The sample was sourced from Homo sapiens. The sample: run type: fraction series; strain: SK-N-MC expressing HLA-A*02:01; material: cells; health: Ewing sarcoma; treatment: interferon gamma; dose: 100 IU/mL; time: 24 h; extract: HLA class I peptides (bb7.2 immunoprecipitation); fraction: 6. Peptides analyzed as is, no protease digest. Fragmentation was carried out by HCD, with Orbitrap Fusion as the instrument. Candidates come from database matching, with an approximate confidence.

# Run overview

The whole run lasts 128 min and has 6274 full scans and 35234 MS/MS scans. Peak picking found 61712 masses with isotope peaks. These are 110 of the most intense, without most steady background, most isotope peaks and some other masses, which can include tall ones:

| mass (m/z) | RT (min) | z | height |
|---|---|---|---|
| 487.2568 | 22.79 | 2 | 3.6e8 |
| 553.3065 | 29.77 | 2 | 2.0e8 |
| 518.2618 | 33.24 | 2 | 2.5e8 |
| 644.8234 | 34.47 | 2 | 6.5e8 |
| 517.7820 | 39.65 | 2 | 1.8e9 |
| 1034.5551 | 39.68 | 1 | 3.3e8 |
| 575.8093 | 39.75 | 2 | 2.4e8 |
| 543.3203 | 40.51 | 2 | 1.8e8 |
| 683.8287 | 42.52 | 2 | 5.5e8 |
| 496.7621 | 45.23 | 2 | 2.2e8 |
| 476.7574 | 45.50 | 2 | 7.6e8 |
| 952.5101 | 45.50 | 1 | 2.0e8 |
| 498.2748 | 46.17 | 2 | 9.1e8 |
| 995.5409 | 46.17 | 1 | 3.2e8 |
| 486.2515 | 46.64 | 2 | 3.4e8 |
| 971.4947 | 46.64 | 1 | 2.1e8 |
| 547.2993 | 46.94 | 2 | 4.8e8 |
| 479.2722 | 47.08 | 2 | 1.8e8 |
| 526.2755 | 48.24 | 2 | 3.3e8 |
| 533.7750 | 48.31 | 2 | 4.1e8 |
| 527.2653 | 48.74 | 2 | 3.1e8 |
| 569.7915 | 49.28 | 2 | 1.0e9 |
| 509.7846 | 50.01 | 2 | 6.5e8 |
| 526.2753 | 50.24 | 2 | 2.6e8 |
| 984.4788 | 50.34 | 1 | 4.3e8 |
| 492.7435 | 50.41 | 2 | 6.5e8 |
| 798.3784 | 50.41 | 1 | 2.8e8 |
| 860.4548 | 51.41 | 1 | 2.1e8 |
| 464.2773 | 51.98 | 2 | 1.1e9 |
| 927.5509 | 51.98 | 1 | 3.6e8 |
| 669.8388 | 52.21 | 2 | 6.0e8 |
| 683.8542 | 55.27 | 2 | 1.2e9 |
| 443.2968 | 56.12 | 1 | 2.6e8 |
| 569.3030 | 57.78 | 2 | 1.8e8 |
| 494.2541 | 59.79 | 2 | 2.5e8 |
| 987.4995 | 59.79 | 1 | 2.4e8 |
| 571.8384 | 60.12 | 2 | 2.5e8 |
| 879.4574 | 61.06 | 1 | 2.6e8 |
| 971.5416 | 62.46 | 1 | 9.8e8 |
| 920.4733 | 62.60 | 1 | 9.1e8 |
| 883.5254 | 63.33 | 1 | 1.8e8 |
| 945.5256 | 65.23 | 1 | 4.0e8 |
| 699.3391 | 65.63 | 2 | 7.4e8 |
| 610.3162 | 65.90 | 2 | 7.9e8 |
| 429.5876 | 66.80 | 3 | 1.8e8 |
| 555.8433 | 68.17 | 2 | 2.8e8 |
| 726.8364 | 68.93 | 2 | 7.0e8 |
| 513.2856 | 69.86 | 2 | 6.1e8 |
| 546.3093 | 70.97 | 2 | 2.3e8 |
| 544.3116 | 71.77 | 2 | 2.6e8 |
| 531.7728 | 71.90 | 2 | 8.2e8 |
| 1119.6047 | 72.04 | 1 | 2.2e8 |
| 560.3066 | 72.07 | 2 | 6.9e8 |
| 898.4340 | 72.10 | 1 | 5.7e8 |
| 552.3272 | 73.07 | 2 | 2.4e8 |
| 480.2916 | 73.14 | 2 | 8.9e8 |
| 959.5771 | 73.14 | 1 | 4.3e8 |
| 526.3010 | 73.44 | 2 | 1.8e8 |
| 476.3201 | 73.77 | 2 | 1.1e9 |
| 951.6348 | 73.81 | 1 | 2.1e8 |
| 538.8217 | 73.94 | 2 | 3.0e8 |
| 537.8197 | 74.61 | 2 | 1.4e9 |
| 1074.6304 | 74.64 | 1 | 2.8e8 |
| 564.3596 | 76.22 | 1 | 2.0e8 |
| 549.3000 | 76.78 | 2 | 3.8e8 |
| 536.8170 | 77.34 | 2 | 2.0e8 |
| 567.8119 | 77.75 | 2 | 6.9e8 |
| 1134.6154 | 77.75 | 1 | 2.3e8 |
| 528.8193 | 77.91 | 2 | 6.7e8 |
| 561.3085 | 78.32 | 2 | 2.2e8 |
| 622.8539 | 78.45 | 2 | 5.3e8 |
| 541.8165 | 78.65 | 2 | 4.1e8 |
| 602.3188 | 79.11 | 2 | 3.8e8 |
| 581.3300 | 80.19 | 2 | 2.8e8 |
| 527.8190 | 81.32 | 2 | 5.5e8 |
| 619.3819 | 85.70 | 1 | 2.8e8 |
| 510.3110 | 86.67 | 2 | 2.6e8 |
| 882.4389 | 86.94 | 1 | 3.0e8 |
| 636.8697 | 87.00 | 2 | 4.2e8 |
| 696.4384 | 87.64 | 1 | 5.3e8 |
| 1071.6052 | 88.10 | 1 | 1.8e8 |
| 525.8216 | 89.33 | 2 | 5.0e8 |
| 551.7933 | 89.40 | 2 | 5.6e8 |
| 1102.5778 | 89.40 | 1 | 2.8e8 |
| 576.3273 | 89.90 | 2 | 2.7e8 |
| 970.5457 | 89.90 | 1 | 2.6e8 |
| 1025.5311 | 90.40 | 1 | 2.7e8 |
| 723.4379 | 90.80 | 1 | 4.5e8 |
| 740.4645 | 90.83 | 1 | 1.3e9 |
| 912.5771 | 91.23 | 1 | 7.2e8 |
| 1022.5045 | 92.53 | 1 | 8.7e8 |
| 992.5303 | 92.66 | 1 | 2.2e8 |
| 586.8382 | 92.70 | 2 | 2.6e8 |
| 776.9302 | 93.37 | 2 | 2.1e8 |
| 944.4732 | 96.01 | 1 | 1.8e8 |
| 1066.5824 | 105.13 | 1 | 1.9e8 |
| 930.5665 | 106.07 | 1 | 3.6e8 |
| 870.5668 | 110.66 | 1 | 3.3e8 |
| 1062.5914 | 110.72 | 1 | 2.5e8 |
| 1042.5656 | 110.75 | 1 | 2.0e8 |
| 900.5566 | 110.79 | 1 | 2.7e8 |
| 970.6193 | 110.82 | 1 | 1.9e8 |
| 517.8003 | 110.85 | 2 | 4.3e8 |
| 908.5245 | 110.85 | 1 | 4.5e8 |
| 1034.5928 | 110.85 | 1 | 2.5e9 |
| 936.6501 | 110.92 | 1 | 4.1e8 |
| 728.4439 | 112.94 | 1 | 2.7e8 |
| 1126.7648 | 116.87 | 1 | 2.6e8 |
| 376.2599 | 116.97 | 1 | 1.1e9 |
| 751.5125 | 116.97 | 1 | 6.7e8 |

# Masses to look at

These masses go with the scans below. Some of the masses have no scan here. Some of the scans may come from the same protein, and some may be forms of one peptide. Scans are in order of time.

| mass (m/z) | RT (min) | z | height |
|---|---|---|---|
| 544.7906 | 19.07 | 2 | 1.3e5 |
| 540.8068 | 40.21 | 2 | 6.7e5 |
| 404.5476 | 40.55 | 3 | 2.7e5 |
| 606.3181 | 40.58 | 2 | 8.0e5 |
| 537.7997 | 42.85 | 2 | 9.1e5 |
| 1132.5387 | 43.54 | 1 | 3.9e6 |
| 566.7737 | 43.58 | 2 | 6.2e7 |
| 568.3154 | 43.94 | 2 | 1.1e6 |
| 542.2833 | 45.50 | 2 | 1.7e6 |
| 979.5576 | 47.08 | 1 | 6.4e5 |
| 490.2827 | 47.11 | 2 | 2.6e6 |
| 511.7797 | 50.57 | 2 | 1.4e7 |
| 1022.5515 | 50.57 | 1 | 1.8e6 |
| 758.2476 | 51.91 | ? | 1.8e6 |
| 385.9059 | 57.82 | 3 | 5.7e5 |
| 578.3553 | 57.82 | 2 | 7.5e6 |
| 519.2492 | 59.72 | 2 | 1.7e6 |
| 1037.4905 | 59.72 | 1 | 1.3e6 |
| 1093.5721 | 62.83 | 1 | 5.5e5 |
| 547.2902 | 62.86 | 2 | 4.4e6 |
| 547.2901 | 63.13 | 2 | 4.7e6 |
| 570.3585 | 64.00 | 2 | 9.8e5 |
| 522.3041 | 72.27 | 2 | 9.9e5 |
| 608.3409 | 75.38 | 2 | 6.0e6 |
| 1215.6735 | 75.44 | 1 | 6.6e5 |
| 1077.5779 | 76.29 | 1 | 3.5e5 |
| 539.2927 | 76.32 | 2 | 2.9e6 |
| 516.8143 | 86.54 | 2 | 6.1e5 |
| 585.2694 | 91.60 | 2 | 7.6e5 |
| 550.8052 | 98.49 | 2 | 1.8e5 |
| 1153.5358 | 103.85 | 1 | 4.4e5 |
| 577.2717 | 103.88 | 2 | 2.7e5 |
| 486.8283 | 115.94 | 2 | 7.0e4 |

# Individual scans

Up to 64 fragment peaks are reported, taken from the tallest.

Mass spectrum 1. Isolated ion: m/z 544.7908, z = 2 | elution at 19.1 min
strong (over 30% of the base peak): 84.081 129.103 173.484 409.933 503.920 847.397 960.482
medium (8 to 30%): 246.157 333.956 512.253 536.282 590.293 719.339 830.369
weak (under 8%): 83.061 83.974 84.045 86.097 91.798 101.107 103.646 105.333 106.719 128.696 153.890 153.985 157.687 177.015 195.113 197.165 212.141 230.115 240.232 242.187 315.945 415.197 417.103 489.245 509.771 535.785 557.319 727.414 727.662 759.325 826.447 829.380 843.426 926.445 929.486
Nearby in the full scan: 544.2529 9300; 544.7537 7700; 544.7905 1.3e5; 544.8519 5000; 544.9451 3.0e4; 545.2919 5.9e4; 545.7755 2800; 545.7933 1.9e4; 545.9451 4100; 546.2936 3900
Interpretation: KLQETQDRA
Certainty: very high
Protein: Transcription initiation factor TFIID subunit 7 (TAF7, Q15545)
Peak annotations: {"84.045": "imm E-H2O", "84.081": "imm K-NH3", "86.097": "imm L/I", "101.107": "a1", "242.187": "b2", "246.157": "y2", "415.197": "y7-H2O 2+", "489.245": "y4", "535.785": "precursor-H2O 2+", "536.282": "precursor-NH3 2+", "590.293": "y5", "719.339": "y6", "829.380": "y7-H2O", "830.369": "y7-NH3", "843.426": "b7", "847.397": "y7", "960.482": "y8"}

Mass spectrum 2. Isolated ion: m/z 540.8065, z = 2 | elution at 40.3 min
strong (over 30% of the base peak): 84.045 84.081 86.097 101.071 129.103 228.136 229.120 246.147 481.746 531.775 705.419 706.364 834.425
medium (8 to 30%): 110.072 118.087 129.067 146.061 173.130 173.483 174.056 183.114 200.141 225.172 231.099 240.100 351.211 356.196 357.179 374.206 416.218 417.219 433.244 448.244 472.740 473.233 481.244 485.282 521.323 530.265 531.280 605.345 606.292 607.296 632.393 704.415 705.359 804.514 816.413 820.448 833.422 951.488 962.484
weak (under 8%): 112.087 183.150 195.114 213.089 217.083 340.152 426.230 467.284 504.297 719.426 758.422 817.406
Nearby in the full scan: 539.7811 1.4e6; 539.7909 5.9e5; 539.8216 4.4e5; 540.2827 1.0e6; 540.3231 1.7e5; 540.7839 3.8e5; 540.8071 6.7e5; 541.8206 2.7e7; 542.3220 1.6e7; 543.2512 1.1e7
Interpretation: RLFSKSIET
Certainty: high
Protein: SUMO-activating enzyme subunit 2 (UBA2, Q9UBT2)
Peak annotations: {"84.045": "imm E-H2O", "84.081": "imm K-NH3", "86.097": "imm L/I", "112.087": "imm R-NH3", "231.099": "y2-H2O", "351.211": "b6-H2O 2+", "504.297": "b4", "632.393": "b5", "719.426": "b6"}

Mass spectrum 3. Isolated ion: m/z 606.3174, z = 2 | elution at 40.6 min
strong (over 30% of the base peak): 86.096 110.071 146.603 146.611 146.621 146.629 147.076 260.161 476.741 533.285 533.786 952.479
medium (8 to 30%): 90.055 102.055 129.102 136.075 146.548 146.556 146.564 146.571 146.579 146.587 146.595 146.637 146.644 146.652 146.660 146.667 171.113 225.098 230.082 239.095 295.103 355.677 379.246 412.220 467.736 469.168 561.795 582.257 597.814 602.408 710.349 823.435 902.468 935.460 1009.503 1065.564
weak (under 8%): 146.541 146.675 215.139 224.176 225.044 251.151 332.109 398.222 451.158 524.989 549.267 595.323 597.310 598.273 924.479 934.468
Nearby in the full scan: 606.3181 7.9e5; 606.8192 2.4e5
Interpretation: KLHSEDIELGA
Certainty: very high
Protein: Ubiquitin carboxyl-terminal hydrolase 24 (USP24, Q9UPU5)
Peak annotations: {"86.096": "imm L/I", "90.055": "y1", "102.055": "imm E", "110.071": "imm H", "147.076": "y2", "171.113": "internal-LG", "224.176": "b2-H2O", "225.098": "internal-HS", "251.151": "internal-LH", "260.161": "y3", "332.109": "internal-SED", "355.677": "b6 2+", "379.246": "b3", "412.220": "b7 2+", "467.736": "b8-H2O 2+", "469.168": "internal-HSED", "476.741": "b8 2+", "533.285": "b9 2+", "533.786": "b9 2+ isotope", "561.795": "b10 2+", "595.323": "b5", "597.310": "precursor-H2O 2+", "597.814": "precursor-NH3 2+", "710.349": "b6", "823.435": "b7", "924.479": "a8", "934.468": "b8-H2O", "935.460": "b8-NH3", "952.479": "b8", "1065.564": "b9"}

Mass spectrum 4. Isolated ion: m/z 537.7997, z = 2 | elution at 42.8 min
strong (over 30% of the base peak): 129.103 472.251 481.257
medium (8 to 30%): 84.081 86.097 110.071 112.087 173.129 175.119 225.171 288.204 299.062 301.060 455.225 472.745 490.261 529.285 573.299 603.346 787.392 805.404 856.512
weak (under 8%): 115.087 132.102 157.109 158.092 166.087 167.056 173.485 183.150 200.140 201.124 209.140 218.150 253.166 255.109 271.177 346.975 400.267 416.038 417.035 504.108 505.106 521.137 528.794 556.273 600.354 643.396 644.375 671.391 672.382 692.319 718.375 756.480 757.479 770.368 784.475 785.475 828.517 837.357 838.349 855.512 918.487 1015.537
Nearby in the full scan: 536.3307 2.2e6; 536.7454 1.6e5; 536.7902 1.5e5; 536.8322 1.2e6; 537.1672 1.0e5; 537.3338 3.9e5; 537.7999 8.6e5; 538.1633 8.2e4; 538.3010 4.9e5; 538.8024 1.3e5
Interpretation: RLSDTVDRL
Certainty: very high
Protein: Liprin-alpha-4 (PPFIA4, O75335) (or a close relative)
Peak annotations: {"86.097": "imm L/I", "112.087": "imm R-NH3", "132.102": "y1", "253.166": "b2-NH3", "271.177": "y2-NH3", "288.204": "y2", "455.225": "b4-NH3", "472.251": "b4", "528.794": "precursor-H2O 2+", "529.285": "precursor-NH3 2+", "556.273": "b5-NH3", "573.299": "b5", "603.346": "y5", "718.375": "y6", "770.368": "b7-NH3", "787.392": "b7", "805.404": "y7", "918.487": "y8"}

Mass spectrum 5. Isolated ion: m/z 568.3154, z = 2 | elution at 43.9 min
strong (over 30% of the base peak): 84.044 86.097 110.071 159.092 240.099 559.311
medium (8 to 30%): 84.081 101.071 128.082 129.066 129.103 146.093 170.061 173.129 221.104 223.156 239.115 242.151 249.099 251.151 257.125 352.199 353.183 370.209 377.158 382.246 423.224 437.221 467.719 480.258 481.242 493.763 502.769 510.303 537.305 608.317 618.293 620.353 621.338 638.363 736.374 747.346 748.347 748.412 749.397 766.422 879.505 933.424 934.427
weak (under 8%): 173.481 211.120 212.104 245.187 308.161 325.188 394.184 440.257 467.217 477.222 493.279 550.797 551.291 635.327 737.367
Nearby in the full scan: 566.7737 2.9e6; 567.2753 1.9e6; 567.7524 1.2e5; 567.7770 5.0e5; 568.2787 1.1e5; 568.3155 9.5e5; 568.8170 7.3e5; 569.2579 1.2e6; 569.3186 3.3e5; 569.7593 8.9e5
Interpretation: QQLQQQHLL
Certainty: very high
Protein: Forkhead box protein P4 (FOXP4, Q8IVH2) (or a close relative)
Peak annotations: {"84.044": "imm Q-NH3", "86.097": "imm L/I", "101.071": "a1", "110.071": "imm H", "223.156": "internal-HL-CO", "239.115": "b2-H2O", "240.099": "b2-NH3", "242.151": "internal-QL", "245.187": "y2", "251.151": "internal-HL", "257.125": "b2", "352.199": "b3-H2O", "353.183": "b3-NH3", "370.209": "b3", "382.246": "y3", "394.184": "internal-QQH", "437.221": "b7-H2O 2+", "440.257": "y7 2+", "480.258": "b4-H2O", "481.242": "b4-NH3", "493.279": "y4-NH3", "493.763": "b8-H2O 2+", "502.769": "b8 2+", "510.303": "y4", "559.311": "precursor-H2O 2+", "608.317": "b5-H2O", "621.338": "y5-NH3", "638.363": "y5", "736.374": "b6-H2O", "749.397": "y6-NH3", "766.422": "y6", "879.505": "y7"}

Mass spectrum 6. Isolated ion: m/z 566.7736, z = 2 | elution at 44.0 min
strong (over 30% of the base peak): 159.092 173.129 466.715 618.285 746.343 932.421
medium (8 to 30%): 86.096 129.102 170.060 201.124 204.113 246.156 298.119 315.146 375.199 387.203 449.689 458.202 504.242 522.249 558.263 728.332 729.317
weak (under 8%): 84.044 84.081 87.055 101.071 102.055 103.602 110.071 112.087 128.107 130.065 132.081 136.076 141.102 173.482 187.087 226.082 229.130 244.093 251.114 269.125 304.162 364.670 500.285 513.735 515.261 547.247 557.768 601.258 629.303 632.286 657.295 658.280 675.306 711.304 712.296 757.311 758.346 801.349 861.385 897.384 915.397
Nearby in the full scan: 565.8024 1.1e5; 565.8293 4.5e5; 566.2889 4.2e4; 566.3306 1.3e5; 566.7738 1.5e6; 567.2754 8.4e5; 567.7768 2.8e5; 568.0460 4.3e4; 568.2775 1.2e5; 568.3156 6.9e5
Interpretation: SLWQNEERA
Certainty: very high
Protein: Chromodomain-helicase-DNA-binding protein 4 (CHD4, Q14839)
Peak annotations: {"84.044": "imm E-H2O", "86.096": "imm L/I", "87.055": "imm N", "101.071": "imm Q", "102.055": "imm E", "112.087": "imm R-NH3", "159.092": "imm W", "173.129": "a2", "201.124": "b2", "226.082": "internal-NE-H2O", "229.130": "y2-NH3", "244.093": "internal-NE", "246.156": "y2", "315.146": "internal-WQ", "364.670": "y6-H2O 2+", "375.199": "y3", "387.203": "b3", "458.202": "y7-NH3 2+", "466.715": "y7 2+", "504.242": "y4", "513.735": "b8-NH3 2+", "515.261": "b4", "522.249": "b8 2+", "557.768": "precursor-H2O 2+", "558.263": "precursor-NH3 2+", "601.258": "y5-NH3", "618.285": "y5", "629.303": "b5", "728.332": "y6-H2O", "729.317": "y6-NH3", "746.343": "y6", "758.346": "b6", "915.397": "y7-NH3", "932.421": "y7"}

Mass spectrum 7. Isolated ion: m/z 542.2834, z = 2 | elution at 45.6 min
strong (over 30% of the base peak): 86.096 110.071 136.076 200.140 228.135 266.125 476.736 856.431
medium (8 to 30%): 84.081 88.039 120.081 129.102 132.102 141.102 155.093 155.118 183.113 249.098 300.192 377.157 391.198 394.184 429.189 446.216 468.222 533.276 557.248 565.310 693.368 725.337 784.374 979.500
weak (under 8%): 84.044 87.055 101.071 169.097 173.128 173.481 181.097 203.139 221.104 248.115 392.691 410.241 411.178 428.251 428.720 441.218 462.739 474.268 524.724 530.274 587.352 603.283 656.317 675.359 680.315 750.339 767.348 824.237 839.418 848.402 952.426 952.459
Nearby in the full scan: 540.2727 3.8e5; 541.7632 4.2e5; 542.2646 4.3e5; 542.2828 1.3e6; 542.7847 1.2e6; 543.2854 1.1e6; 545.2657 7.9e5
Interpretation: NLYQHQPAL
Certainty: very high
Protein: Myeloid-associated differentiation marker (MYADM, Q96S97)
Peak annotations: {"84.044": "imm Q-NH3", "86.096": "imm L/I", "87.055": "a1", "101.071": "imm Q", "110.071": "imm H", "132.102": "y1", "136.076": "imm Y", "141.102": "internal-PA-CO", "169.097": "internal-PA", "200.140": "a2", "203.139": "y2", "228.135": "b2", "266.125": "internal-QH", "300.192": "y3", "391.198": "b3", "392.691": "b6 2+", "394.184": "internal-QHQ", "410.241": "y4-H2O", "428.251": "y4", "428.720": "y7 2+", "429.189": "internal-YQH", "441.218": "b7 2+", "468.222": "b8-NH3 2+", "476.736": "b8 2+", "533.276": "precursor-H2O 2+", "557.248": "internal-YQHQ", "565.310": "y5", "656.317": "b5", "693.368": "y6", "767.348": "b6-NH3", "784.374": "b6", "856.431": "y7", "952.459": "b8"}

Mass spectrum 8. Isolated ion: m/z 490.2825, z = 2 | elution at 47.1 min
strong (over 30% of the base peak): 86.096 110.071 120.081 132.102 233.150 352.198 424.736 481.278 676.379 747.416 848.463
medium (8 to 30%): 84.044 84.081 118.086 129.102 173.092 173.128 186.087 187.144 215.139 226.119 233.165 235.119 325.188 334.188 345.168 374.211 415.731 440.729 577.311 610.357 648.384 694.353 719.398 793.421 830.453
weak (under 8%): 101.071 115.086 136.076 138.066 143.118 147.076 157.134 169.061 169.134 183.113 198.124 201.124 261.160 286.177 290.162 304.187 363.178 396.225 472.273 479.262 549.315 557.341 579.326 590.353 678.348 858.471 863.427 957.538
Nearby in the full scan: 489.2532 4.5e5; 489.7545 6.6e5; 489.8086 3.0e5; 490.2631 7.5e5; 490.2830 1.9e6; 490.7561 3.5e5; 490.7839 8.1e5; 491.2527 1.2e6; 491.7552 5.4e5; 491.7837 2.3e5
Interpretation: TLHPQVATI
Certainty: very high
Protein: Homeodomain-interacting protein kinase 1 (HIPK1, Q86Z02)
Peak annotations: {"84.044": "imm Q-NH3", "86.096": "imm L/I", "101.071": "imm Q", "110.071": "imm H", "132.102": "y1", "173.092": "internal-AT", "187.144": "a2", "198.124": "internal-PQ-CO", "215.139": "b2", "226.119": "internal-PQ", "233.150": "y2", "235.119": "internal-HP", "286.177": "y3-H2O", "304.187": "y3", "325.188": "internal-PQV", "334.188": "b3-H2O", "352.198": "b3", "363.178": "internal-HPQ", "374.211": "b7 2+", "396.225": "internal-PQVA", "415.731": "b8-H2O 2+", "424.736": "b8 2+", "481.278": "precursor-H2O 2+", "549.315": "a5", "577.311": "b5", "610.357": "y6-H2O", "648.384": "a6", "676.379": "b6", "747.416": "b7", "830.453": "b8-H2O", "848.463": "b8"}

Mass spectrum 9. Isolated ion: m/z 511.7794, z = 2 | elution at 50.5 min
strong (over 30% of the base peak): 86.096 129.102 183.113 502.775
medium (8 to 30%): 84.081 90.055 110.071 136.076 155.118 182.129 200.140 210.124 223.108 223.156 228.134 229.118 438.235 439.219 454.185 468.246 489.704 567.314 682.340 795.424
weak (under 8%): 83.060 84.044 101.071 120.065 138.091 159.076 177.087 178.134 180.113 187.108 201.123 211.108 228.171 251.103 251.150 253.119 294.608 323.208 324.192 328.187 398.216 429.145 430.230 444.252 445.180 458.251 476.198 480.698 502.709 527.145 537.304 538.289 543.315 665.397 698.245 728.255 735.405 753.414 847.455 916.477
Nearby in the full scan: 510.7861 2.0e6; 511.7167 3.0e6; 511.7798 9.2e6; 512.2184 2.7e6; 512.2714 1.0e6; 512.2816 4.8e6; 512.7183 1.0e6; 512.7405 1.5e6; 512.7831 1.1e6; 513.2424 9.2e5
Interpretation: QVLDVKSYA
Certainty: very high
Protein: SUMO-activating enzyme subunit 2 (UBA2, Q9UBT2)
Peak annotations: {"84.044": "imm Q-NH3", "84.081": "imm K-NH3", "86.096": "imm L/I", "90.055": "y1", "101.071": "a1", "136.076": "imm Y", "200.140": "a2", "201.123": "internal-LD-CO", "210.124": "b2-H2O", "211.108": "b2-NH3", "223.108": "internal-SY-CO", "228.134": "b2", "228.171": "internal-VK", "229.118": "internal-LD", "251.103": "internal-SY", "253.119": "y2", "323.208": "b3-H2O", "324.192": "b3-NH3", "328.187": "internal-VLD", "398.216": "y7 2+", "430.230": "internal-DVKS", "438.235": "b4-H2O", "439.219": "b4-NH3", "458.251": "b8-H2O 2+", "468.246": "y4", "502.775": "precursor-H2O 2+", "537.304": "b5-H2O", "538.289": "b5-NH3", "567.314": "y5", "665.397": "b6-H2O", "682.340": "y6", "753.414": "b7-NH3", "795.424": "y7", "916.477": "b8-NH3"}

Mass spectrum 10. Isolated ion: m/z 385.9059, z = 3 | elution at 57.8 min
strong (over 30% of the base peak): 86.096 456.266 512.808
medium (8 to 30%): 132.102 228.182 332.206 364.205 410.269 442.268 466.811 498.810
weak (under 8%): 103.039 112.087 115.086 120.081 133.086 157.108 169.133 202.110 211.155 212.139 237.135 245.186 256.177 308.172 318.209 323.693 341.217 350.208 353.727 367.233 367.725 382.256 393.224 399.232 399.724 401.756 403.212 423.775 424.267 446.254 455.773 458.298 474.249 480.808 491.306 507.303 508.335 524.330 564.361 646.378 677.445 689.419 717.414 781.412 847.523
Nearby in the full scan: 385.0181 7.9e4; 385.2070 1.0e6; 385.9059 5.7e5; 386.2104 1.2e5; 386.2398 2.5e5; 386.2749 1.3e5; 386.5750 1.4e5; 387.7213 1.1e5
Interpretation: RVM(ox)APRALLL
Certainty: very high
Protein: HLA class I histocompatibility antigen, C alpha chain (HLA-C, P10321)
Peak annotations: {"86.096": "imm L/I", "112.087": "imm R-NH3", "120.081": "b2-NH3 2+", "132.102": "y1", "202.110": "b3 2+", "228.182": "a2", "245.186": "y2", "256.177": "b2", "364.205": "b6 2+", "399.724": "b7 2+", "403.212": "b3", "446.254": "a4", "456.266": "b8 2+", "474.249": "b4", "507.303": "b5-CH4SO", "512.808": "b9 2+", "781.412": "b7-NH3", "847.523": "b8-CH4SO"}

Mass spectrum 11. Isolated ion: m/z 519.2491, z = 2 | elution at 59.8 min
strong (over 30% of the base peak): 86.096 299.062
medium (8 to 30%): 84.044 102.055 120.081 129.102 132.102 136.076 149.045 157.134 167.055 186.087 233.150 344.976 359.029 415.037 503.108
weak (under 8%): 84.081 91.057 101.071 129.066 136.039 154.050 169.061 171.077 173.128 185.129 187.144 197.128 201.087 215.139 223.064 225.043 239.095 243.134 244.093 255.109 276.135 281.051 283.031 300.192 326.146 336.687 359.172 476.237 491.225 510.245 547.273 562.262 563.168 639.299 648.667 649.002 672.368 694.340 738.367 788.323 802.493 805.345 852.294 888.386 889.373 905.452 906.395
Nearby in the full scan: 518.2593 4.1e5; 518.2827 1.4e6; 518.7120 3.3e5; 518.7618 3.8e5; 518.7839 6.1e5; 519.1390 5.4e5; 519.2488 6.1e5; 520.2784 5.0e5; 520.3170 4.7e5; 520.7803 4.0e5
Interpretation: GQSAFANETL
Certainty: very high
Protein: YTH domain-containing family protein 2 (YTHDF2, Q9Y5A9)
Peak annotations: {"84.044": "imm E-H2O", "86.096": "imm L/I", "101.071": "imm Q", "102.055": "imm E", "120.081": "imm F", "132.102": "y1", "169.061": "b2-NH3", "186.087": "b2", "215.139": "y2-H2O", "233.150": "y2", "255.109": "b3-H2O", "326.146": "b4-H2O", "476.237": "y4", "491.225": "b5", "510.245": "precursor-H2O 2+", "547.273": "y5", "562.262": "b6", "694.340": "y6", "788.323": "b8-NH3", "805.345": "b8", "888.386": "b9-H2O", "889.373": "b9-NH3", "906.395": "b9"}

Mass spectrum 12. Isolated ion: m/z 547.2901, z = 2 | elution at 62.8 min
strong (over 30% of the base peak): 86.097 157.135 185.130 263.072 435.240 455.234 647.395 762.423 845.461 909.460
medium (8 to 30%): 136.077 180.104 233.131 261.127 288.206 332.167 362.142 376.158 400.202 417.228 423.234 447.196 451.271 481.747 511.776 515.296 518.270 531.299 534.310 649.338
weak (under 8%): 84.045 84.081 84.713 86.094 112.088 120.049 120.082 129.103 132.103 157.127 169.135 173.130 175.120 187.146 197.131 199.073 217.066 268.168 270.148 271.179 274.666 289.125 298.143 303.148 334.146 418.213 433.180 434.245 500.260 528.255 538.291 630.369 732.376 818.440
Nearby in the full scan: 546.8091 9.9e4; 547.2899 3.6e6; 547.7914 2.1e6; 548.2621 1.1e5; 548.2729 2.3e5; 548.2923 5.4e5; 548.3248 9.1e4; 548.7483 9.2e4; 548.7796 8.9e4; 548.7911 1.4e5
Interpretation: ALM(ox)DVPYRL
Certainty: very high
Protein: Glycogen debranching enzyme (AGL, P35573)
Peak annotations: {"86.097": "imm L/I", "112.088": "imm R-NH3", "132.103": "y1", "136.077": "imm Y", "157.135": "a2", "169.135": "internal-VP-CO", "185.130": "b2", "197.131": "internal-VP", "261.127": "internal-LM(ox)", "263.072": "internal-M(ox)D", "268.168": "b3-CH4SO", "271.179": "y2-NH3", "274.666": "y4 2+", "288.206": "y2", "332.167": "b3", "362.142": "internal-M(ox)DV", "376.158": "internal-LM(ox)D", "417.228": "internal-PYR", "423.234": "y7-CH4SO 2+", "434.245": "y3-NH3", "447.196": "b4", "451.271": "y3", "455.234": "y7 2+", "481.747": "b8 2+", "511.776": "y8 2+", "515.296": "precursor-CH4SO 2+", "528.255": "b5-H2O", "531.299": "y4-NH3", "538.291": "precursor-H2O 2+", "630.369": "y5-NH3", "647.395": "y5", "762.423": "y6", "845.461": "y7-CH4SO", "909.460": "y7"}

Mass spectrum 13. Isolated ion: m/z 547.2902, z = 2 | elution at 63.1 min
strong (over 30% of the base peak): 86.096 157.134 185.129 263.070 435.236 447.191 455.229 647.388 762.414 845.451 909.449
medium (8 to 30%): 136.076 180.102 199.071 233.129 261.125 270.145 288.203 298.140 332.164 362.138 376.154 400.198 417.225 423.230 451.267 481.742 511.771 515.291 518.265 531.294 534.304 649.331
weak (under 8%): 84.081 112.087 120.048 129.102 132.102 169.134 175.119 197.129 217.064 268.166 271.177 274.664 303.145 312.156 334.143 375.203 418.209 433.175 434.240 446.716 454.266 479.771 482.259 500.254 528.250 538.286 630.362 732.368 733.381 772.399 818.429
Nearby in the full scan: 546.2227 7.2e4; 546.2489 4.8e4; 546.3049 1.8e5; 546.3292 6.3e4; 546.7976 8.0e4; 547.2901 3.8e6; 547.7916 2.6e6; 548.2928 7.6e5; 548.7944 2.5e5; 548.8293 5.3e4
Same precursor as scan 12 and at about the same time. Shared peaks include that scan's y2, y3, y4 2+, y5, y6, y7, y7 2+ and y8 2+.
Interpretation: ALM(ox)DVPYRL
Certainty: very high
Protein: Glycogen debranching enzyme (AGL, P35573)
Peak annotations: {"86.096": "imm L/I", "112.087": "imm R-NH3", "132.102": "y1", "136.076": "imm Y", "157.134": "a2", "169.134": "internal-VP-CO", "185.129": "b2", "197.129": "internal-VP", "261.125": "internal-LM(ox)", "263.070": "internal-M(ox)D", "268.166": "b3-CH4SO", "271.177": "y2-NH3", "274.664": "y4 2+", "288.203": "y2", "312.156": "internal-DVP", "332.164": "b3", "362.138": "internal-M(ox)DV", "376.154": "internal-LM(ox)D", "417.225": "internal-PYR", "423.230": "y7-CH4SO 2+", "434.240": "y3-NH3", "446.716": "y7-NH3 2+", "447.191": "b4", "451.267": "y3", "455.229": "y7 2+", "479.771": "y8-CH4SO 2+", "481.742": "b8 2+", "482.259": "b5-CH4SO", "511.771": "y8 2+", "515.291": "precursor-CH4SO 2+", "528.250": "b5-H2O", "531.294": "y4-NH3", "538.286": "precursor-H2O 2+", "630.362": "y5-NH3", "647.388": "y5", "762.414": "y6", "845.451": "y7-CH4SO", "909.449": "y7"}

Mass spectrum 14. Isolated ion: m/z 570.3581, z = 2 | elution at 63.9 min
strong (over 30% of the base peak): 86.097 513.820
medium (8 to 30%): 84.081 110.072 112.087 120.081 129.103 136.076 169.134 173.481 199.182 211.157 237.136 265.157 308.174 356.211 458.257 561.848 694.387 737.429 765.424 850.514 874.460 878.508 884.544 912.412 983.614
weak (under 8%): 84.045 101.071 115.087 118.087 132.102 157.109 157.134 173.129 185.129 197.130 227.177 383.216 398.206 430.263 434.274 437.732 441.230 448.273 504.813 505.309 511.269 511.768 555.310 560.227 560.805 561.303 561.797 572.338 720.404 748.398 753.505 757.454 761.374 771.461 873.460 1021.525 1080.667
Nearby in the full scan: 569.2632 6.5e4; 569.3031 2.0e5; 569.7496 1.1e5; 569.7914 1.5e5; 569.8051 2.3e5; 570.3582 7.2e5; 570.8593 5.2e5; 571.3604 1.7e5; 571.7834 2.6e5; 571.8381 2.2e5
Relative to scan 10, this peptide measures about 15.99 Da lighter. Recurring here: scan 10's y1. Moved by the same mass, divided by the ion's charge: that scan's b4 to 458.257, b6 2+ to 356.211, b8 2+ to 448.273, b9 2+ to 504.813.
Interpretation: RVMAPRALLL
Certainty: very high
Protein: HLA class I histocompatibility antigen, C alpha chain (HLA-C, P10321)
Peak annotations: {"86.097": "imm L/I", "112.087": "imm R-NH3", "132.102": "y1", "227.177": "y2-H2O", "356.211": "b6 2+", "383.216": "b7-NH3 2+", "430.263": "a4", "441.230": "b4-NH3", "448.273": "b8 2+", "458.257": "b4", "504.813": "b9 2+", "555.310": "b5", "561.848": "precursor-NH3 2+", "694.387": "b6-NH3", "753.505": "y7", "765.424": "b7-NH3", "878.508": "b8-NH3", "884.544": "y8", "983.614": "y9"}

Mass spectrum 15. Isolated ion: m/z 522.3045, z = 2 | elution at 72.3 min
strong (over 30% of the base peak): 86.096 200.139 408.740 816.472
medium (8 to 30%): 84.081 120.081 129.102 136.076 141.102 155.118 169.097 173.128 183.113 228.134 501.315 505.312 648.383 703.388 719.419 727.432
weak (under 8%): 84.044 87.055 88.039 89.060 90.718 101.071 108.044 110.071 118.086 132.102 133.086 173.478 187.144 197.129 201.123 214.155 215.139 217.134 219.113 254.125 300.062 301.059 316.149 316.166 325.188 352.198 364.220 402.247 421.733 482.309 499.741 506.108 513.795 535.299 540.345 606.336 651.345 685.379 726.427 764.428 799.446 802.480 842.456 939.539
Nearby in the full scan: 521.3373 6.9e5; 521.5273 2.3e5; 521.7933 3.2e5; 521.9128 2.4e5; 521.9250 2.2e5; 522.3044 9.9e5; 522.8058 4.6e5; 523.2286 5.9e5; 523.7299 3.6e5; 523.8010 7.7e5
Interpretation: NLPAFVNRL
Certainty: very high
Protein: TELO2-interacting protein 2 (TTI2, Q6NXR4)
Peak annotations: {"86.096": "imm L/I", "87.055": "a1", "120.081": "imm F", "132.102": "y1", "141.102": "internal-PA-CO", "169.097": "internal-PA", "200.139": "a2", "219.113": "internal-AF", "228.134": "b2", "316.166": "internal-PAF", "325.188": "b3", "402.247": "y3", "408.740": "y7 2+", "501.315": "y4", "513.795": "precursor-NH3 2+", "648.383": "y5", "685.379": "internal-PAFVNR", "719.419": "y6", "799.446": "y7-NH3", "816.472": "y7"}

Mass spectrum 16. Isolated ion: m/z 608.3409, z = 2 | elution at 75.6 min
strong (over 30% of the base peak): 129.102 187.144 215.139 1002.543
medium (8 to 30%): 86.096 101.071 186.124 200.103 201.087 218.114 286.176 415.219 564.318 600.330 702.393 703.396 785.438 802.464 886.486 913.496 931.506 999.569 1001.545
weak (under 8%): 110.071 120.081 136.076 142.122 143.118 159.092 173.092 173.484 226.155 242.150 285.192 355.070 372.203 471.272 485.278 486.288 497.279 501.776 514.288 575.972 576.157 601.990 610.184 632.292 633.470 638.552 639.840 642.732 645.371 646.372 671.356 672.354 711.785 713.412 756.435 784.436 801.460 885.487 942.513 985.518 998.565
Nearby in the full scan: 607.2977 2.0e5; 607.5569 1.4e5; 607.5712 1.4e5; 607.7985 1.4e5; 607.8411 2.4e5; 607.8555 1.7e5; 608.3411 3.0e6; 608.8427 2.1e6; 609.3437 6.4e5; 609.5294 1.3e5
Interpretation: TIAEVGKWLQA
Certainty: very high
Protein: Glycogen debranching enzyme (AGL, P35573)
Peak annotations: {"86.096": "imm L/I", "101.071": "imm Q", "159.092": "imm W", "186.124": "internal-GK", "187.144": "a2", "200.103": "y2-H2O", "201.087": "y2-NH3", "215.139": "b2", "218.114": "y2", "242.150": "internal-LQ", "285.192": "internal-VGK", "286.176": "b3", "372.203": "internal-GKW", "415.219": "b4", "471.272": "internal-VGKW", "486.288": "a5", "514.288": "b5", "645.371": "y5", "702.393": "y6", "784.436": "y7-NH3", "801.460": "y7", "885.487": "b8", "998.565": "b9", "1001.545": "y9"}

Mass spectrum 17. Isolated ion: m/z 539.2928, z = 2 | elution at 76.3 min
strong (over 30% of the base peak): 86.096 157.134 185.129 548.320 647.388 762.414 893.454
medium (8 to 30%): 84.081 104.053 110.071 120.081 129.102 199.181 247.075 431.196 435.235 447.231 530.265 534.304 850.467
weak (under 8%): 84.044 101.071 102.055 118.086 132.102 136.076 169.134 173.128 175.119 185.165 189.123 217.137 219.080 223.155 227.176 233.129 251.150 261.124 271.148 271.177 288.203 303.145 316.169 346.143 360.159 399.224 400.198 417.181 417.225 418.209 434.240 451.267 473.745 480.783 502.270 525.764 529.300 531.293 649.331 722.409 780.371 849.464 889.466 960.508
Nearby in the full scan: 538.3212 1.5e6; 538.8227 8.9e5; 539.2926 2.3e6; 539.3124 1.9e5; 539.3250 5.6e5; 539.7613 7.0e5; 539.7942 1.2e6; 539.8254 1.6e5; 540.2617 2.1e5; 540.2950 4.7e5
Against scan 12, this peptide measures about 15.99 Da lighter. The peaks in common include scan 12's b2, y1, y2, y3, y5 and y6. Moved by the same mass, divided by the ion's charge: scan 12's b3 to 316.169, b4 to 431.196, b8 2+ to 473.745, y7 to 893.454, y7 2+ to 447.231.
Interpretation: ALMDVPYRL
Certainty: very high
Protein: Glycogen debranching enzyme (AGL, P35573)
Peak annotations: {"86.096": "imm L/I", "104.053": "imm M", "132.102": "y1", "136.076": "imm Y", "157.134": "a2", "185.129": "b2", "219.080": "internal-MD-CO", "233.129": "internal-PY-CO", "247.075": "internal-MD", "261.124": "internal-PY", "271.177": "y2-NH3", "288.203": "y2", "316.169": "b3", "346.143": "internal-MDV", "360.159": "internal-LMD", "417.225": "internal-PYR", "431.196": "b4", "434.240": "y3-NH3", "447.231": "y7 2+", "451.267": "y3", "473.745": "b8 2+", "502.270": "a5", "530.265": "b5", "531.293": "y4-NH3", "548.320": "y4", "647.388": "y5", "762.414": "y6", "893.454": "y7"}

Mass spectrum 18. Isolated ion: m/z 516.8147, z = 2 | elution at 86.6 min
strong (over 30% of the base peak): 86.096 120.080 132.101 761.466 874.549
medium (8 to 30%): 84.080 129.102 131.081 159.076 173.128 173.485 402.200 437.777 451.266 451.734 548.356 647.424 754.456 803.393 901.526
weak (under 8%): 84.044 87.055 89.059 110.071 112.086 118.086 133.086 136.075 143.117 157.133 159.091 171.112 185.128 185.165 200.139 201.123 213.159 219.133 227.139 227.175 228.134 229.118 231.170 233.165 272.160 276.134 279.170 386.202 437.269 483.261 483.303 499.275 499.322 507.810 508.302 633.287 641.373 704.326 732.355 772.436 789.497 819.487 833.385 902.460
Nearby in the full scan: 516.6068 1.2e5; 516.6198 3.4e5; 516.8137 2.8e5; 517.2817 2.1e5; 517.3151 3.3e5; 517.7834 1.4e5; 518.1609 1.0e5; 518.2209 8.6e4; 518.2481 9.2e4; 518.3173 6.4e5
Interpretation: SALNVRLFL
Certainty: very high
Protein: Protein timeless homolog (TIMELESS, Q9UNS1)
Peak annotations: {"86.096": "imm L/I", "87.055": "imm N", "112.086": "imm R-NH3", "120.080": "imm F", "131.081": "a2", "132.101": "y1", "157.133": "internal-AL-CO", "159.076": "b2", "185.128": "internal-AL", "200.139": "internal-LN-CO", "228.134": "internal-LN", "272.160": "b3", "279.170": "y2", "386.202": "b4", "437.777": "y7 2+", "451.266": "b8 2+", "483.303": "internal-LNVR", "507.810": "precursor-H2O 2+", "508.302": "precursor-NH3 2+", "548.356": "y4", "641.373": "b6", "647.424": "y5", "754.456": "b7", "761.466": "y6", "874.549": "y7", "901.526": "b8"}

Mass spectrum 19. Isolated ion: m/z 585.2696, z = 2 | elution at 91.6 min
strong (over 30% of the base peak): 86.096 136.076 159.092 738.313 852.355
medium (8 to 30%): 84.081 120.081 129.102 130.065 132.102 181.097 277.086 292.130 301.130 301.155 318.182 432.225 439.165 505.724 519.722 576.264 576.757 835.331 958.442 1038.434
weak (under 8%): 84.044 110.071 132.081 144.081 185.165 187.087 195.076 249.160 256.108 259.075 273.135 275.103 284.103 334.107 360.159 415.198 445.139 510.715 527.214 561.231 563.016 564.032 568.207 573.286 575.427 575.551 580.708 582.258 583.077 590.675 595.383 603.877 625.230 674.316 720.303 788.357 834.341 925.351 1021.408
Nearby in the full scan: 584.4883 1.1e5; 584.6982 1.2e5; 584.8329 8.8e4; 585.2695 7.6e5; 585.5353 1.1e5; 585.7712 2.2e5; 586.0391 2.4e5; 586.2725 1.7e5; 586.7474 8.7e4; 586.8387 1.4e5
Interpretation: YQM(ox)EGLNWL
Certainty: very high
Protein: Chromodomain-helicase-DNA-binding protein 4 (CHD4, Q14839)
Peak annotations: {"84.044": "imm E-H2O", "86.096": "imm L/I", "132.102": "y1", "136.076": "imm Y", "159.092": "imm W", "259.075": "internal-M(ox)E-H2O", "273.135": "internal-NW-CO", "275.103": "b2-NH3", "277.086": "internal-M(ox)E", "292.130": "b2", "301.130": "internal-NW", "318.182": "y2", "334.107": "internal-M(ox)EG", "415.198": "y3-NH3", "432.225": "y3", "439.165": "b3", "561.231": "b5-CH4SO", "568.207": "b4", "576.264": "precursor-H2O 2+", "576.757": "precursor-NH3 2+", "625.230": "b5", "674.316": "b6-CH4SO", "720.303": "b6-H2O", "738.313": "b6", "788.357": "b7-CH4SO", "834.341": "b7-H2O", "835.331": "b7-NH3", "852.355": "b7", "1021.408": "b8-NH3", "1038.434": "b8"}

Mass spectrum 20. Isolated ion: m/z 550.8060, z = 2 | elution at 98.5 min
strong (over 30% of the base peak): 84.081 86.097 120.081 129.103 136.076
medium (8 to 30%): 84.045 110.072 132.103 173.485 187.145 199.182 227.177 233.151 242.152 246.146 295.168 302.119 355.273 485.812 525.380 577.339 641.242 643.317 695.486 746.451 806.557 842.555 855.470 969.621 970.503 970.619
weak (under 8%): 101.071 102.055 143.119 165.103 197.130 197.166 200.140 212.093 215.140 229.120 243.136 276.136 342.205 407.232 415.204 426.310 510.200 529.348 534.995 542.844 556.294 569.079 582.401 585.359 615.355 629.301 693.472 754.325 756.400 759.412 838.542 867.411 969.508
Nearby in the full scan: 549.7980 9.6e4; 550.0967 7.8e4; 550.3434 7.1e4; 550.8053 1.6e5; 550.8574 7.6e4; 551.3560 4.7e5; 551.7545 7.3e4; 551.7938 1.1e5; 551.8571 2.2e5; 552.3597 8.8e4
Interpretation: LLDPGM(ox)LVNI
Certainty: very high
Protein: Nuclear receptor subfamily 2 group C member 2 (NR2C2, P49116)
Peak annotations: {"86.097": "imm L/I", "132.103": "y1", "199.182": "a2", "227.177": "b2", "229.120": "y2-NH3", "246.146": "y2", "302.119": "internal-PGM(ox)", "342.205": "b3", "415.204": "internal-PGM(ox)L", "643.317": "b6", "756.400": "b7", "759.412": "y7", "855.470": "b8", "969.508": "b9", "970.503": "y9-NH3"}
Probable second peptide in the scan: KLIAVGIFQL (2+, m/z 551.36): b3 355.273, y3 407.232, b4 426.310, b5 525.380, y5 577.339, b6 582.401, b7 695.486, b8 842.555, b9 970.619

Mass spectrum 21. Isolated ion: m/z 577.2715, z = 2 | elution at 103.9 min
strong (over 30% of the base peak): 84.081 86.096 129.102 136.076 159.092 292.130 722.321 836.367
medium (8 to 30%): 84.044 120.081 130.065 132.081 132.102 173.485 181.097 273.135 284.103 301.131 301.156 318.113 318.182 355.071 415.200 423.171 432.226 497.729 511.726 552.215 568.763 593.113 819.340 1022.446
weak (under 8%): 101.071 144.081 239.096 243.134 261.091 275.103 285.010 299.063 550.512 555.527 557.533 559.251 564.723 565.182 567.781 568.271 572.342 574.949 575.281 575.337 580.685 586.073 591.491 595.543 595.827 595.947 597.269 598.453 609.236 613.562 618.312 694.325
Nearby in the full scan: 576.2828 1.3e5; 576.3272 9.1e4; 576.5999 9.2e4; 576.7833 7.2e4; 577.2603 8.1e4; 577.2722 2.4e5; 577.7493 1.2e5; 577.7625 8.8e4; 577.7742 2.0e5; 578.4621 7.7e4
Relative to scan 19, the neutral mass is about 16.00 Da lighter. The peaks in common include scan 19's b2, y1, y2 and y3. Moved by the same mass: that scan's b3 to 423.171, b4 to 552.215, b5 to 609.236, b6 to 722.321, b7 to 836.367.
Interpretation: YQMEGLNWL
Certainty: very high
Protein: Chromodomain-helicase-DNA-binding protein 4 (CHD4, Q14839)
Peak annotations: {"84.044": "imm E-H2O", "86.096": "imm L/I", "101.071": "imm Q", "132.102": "y1", "136.076": "imm Y", "159.092": "imm W", "261.091": "internal-ME", "273.135": "internal-NW-CO", "275.103": "b2-NH3", "292.130": "b2", "301.131": "internal-NW", "318.113": "internal-MEG", "318.182": "y2", "415.200": "y3-NH3", "423.171": "b3", "432.226": "y3", "552.215": "b4", "568.271": "precursor-H2O 2+", "568.763": "precursor-NH3 2+", "609.236": "b5", "694.325": "a6", "722.321": "b6", "819.340": "b7-NH3", "836.367": "b7", "1022.446": "b8"}

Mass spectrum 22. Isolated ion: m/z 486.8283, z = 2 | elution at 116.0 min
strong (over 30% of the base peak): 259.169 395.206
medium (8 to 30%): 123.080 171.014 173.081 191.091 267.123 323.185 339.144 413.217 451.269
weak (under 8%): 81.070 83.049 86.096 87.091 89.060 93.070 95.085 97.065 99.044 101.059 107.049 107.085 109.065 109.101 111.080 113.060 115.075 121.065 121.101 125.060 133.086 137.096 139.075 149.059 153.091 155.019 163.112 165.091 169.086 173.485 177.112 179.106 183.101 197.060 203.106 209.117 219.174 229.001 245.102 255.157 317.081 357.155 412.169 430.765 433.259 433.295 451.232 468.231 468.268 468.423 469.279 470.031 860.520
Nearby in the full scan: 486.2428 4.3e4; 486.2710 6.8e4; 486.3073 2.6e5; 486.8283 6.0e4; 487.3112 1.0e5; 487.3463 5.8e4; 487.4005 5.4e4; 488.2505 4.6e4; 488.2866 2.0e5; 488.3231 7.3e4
Interpretation: no peptide assigned

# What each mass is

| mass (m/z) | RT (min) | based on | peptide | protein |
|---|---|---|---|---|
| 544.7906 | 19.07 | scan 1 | KLQETQDRA | TAF7 |
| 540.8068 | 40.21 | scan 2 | RLFSKSIET | UBA2 |
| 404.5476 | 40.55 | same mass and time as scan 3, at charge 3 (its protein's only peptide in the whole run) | KLHSEDIELGA | USP24 (rests on one peptide) |
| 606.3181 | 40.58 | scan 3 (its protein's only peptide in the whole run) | KLHSEDIELGA | USP24 (rests on one peptide) |
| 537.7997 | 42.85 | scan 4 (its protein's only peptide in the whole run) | RLSDTVDRL | PPFIA4 (or a close relative) (rests on one peptide) |
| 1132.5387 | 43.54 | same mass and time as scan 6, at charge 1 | SLWQNEERA | CHD4 |
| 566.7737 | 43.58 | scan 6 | SLWQNEERA | CHD4 |
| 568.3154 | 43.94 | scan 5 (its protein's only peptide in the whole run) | QQLQQQHLL | FOXP4 (or a close relative) (rests on one peptide) |
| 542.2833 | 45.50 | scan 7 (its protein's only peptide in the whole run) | NLYQHQPAL | MYADM (rests on one peptide) |
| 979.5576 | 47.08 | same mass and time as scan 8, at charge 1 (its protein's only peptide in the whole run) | TLHPQVATI | HIPK1 (rests on one peptide) |
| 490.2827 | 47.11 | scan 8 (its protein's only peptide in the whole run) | TLHPQVATI | HIPK1 (rests on one peptide) |
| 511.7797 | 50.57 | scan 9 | QVLDVKSYA | UBA2 |
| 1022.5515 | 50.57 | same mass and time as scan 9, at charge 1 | QVLDVKSYA | UBA2 |
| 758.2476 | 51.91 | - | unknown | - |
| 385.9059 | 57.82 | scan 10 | RVM(ox)APRALLL | HLA-C |
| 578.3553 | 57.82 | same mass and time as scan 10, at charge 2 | RVM(ox)APRALLL | HLA-C |
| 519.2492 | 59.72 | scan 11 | GQSAFANETL | YTHDF2 |
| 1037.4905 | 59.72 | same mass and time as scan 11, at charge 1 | GQSAFANETL | YTHDF2 |
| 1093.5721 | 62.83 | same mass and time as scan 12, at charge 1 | ALM(ox)DVPYRL | AGL |
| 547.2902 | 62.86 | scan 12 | ALM(ox)DVPYRL | AGL |
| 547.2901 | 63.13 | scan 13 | ALM(ox)DVPYRL | AGL |
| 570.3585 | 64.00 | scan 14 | RVMAPRALLL | HLA-C |
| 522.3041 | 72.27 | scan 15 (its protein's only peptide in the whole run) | NLPAFVNRL | TTI2 (rests on one peptide) |
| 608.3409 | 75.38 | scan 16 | TIAEVGKWLQA | AGL |
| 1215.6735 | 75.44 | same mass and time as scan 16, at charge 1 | TIAEVGKWLQA | AGL |
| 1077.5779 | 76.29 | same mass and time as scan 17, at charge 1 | ALMDVPYRL | AGL |
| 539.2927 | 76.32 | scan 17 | ALMDVPYRL | AGL |
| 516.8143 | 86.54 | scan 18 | SALNVRLFL | TIMELESS |
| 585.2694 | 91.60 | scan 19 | YQM(ox)EGLNWL | CHD4 |
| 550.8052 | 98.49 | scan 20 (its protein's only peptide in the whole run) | LLDPGM(ox)LVNI | NR2C2 (rests on one peptide) |
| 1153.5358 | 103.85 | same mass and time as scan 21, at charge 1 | YQMEGLNWL | CHD4 |
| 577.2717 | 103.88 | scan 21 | YQMEGLNWL | CHD4 |
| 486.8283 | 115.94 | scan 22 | unknown | - |

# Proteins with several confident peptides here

- Scans 2 and 9: 2 peptides of SUMO-activating enzyme subunit 2 (UBA2, Q9UBT2). These scans cover residues 311-328 of its 640 residues.
- Scans 6, 19 and 21: 2 peptides of Chromodomain-helicase-DNA-binding protein 4 (CHD4, Q14839). These scans cover residues 729-737 and 1710-1718 of its 1912 residues.
- Scans 12, 13, 16 and 17: 2 peptides of Glycogen debranching enzyme (AGL, P35573). These scans cover residues 980-990 and 1062-1070 of its 1532 residues.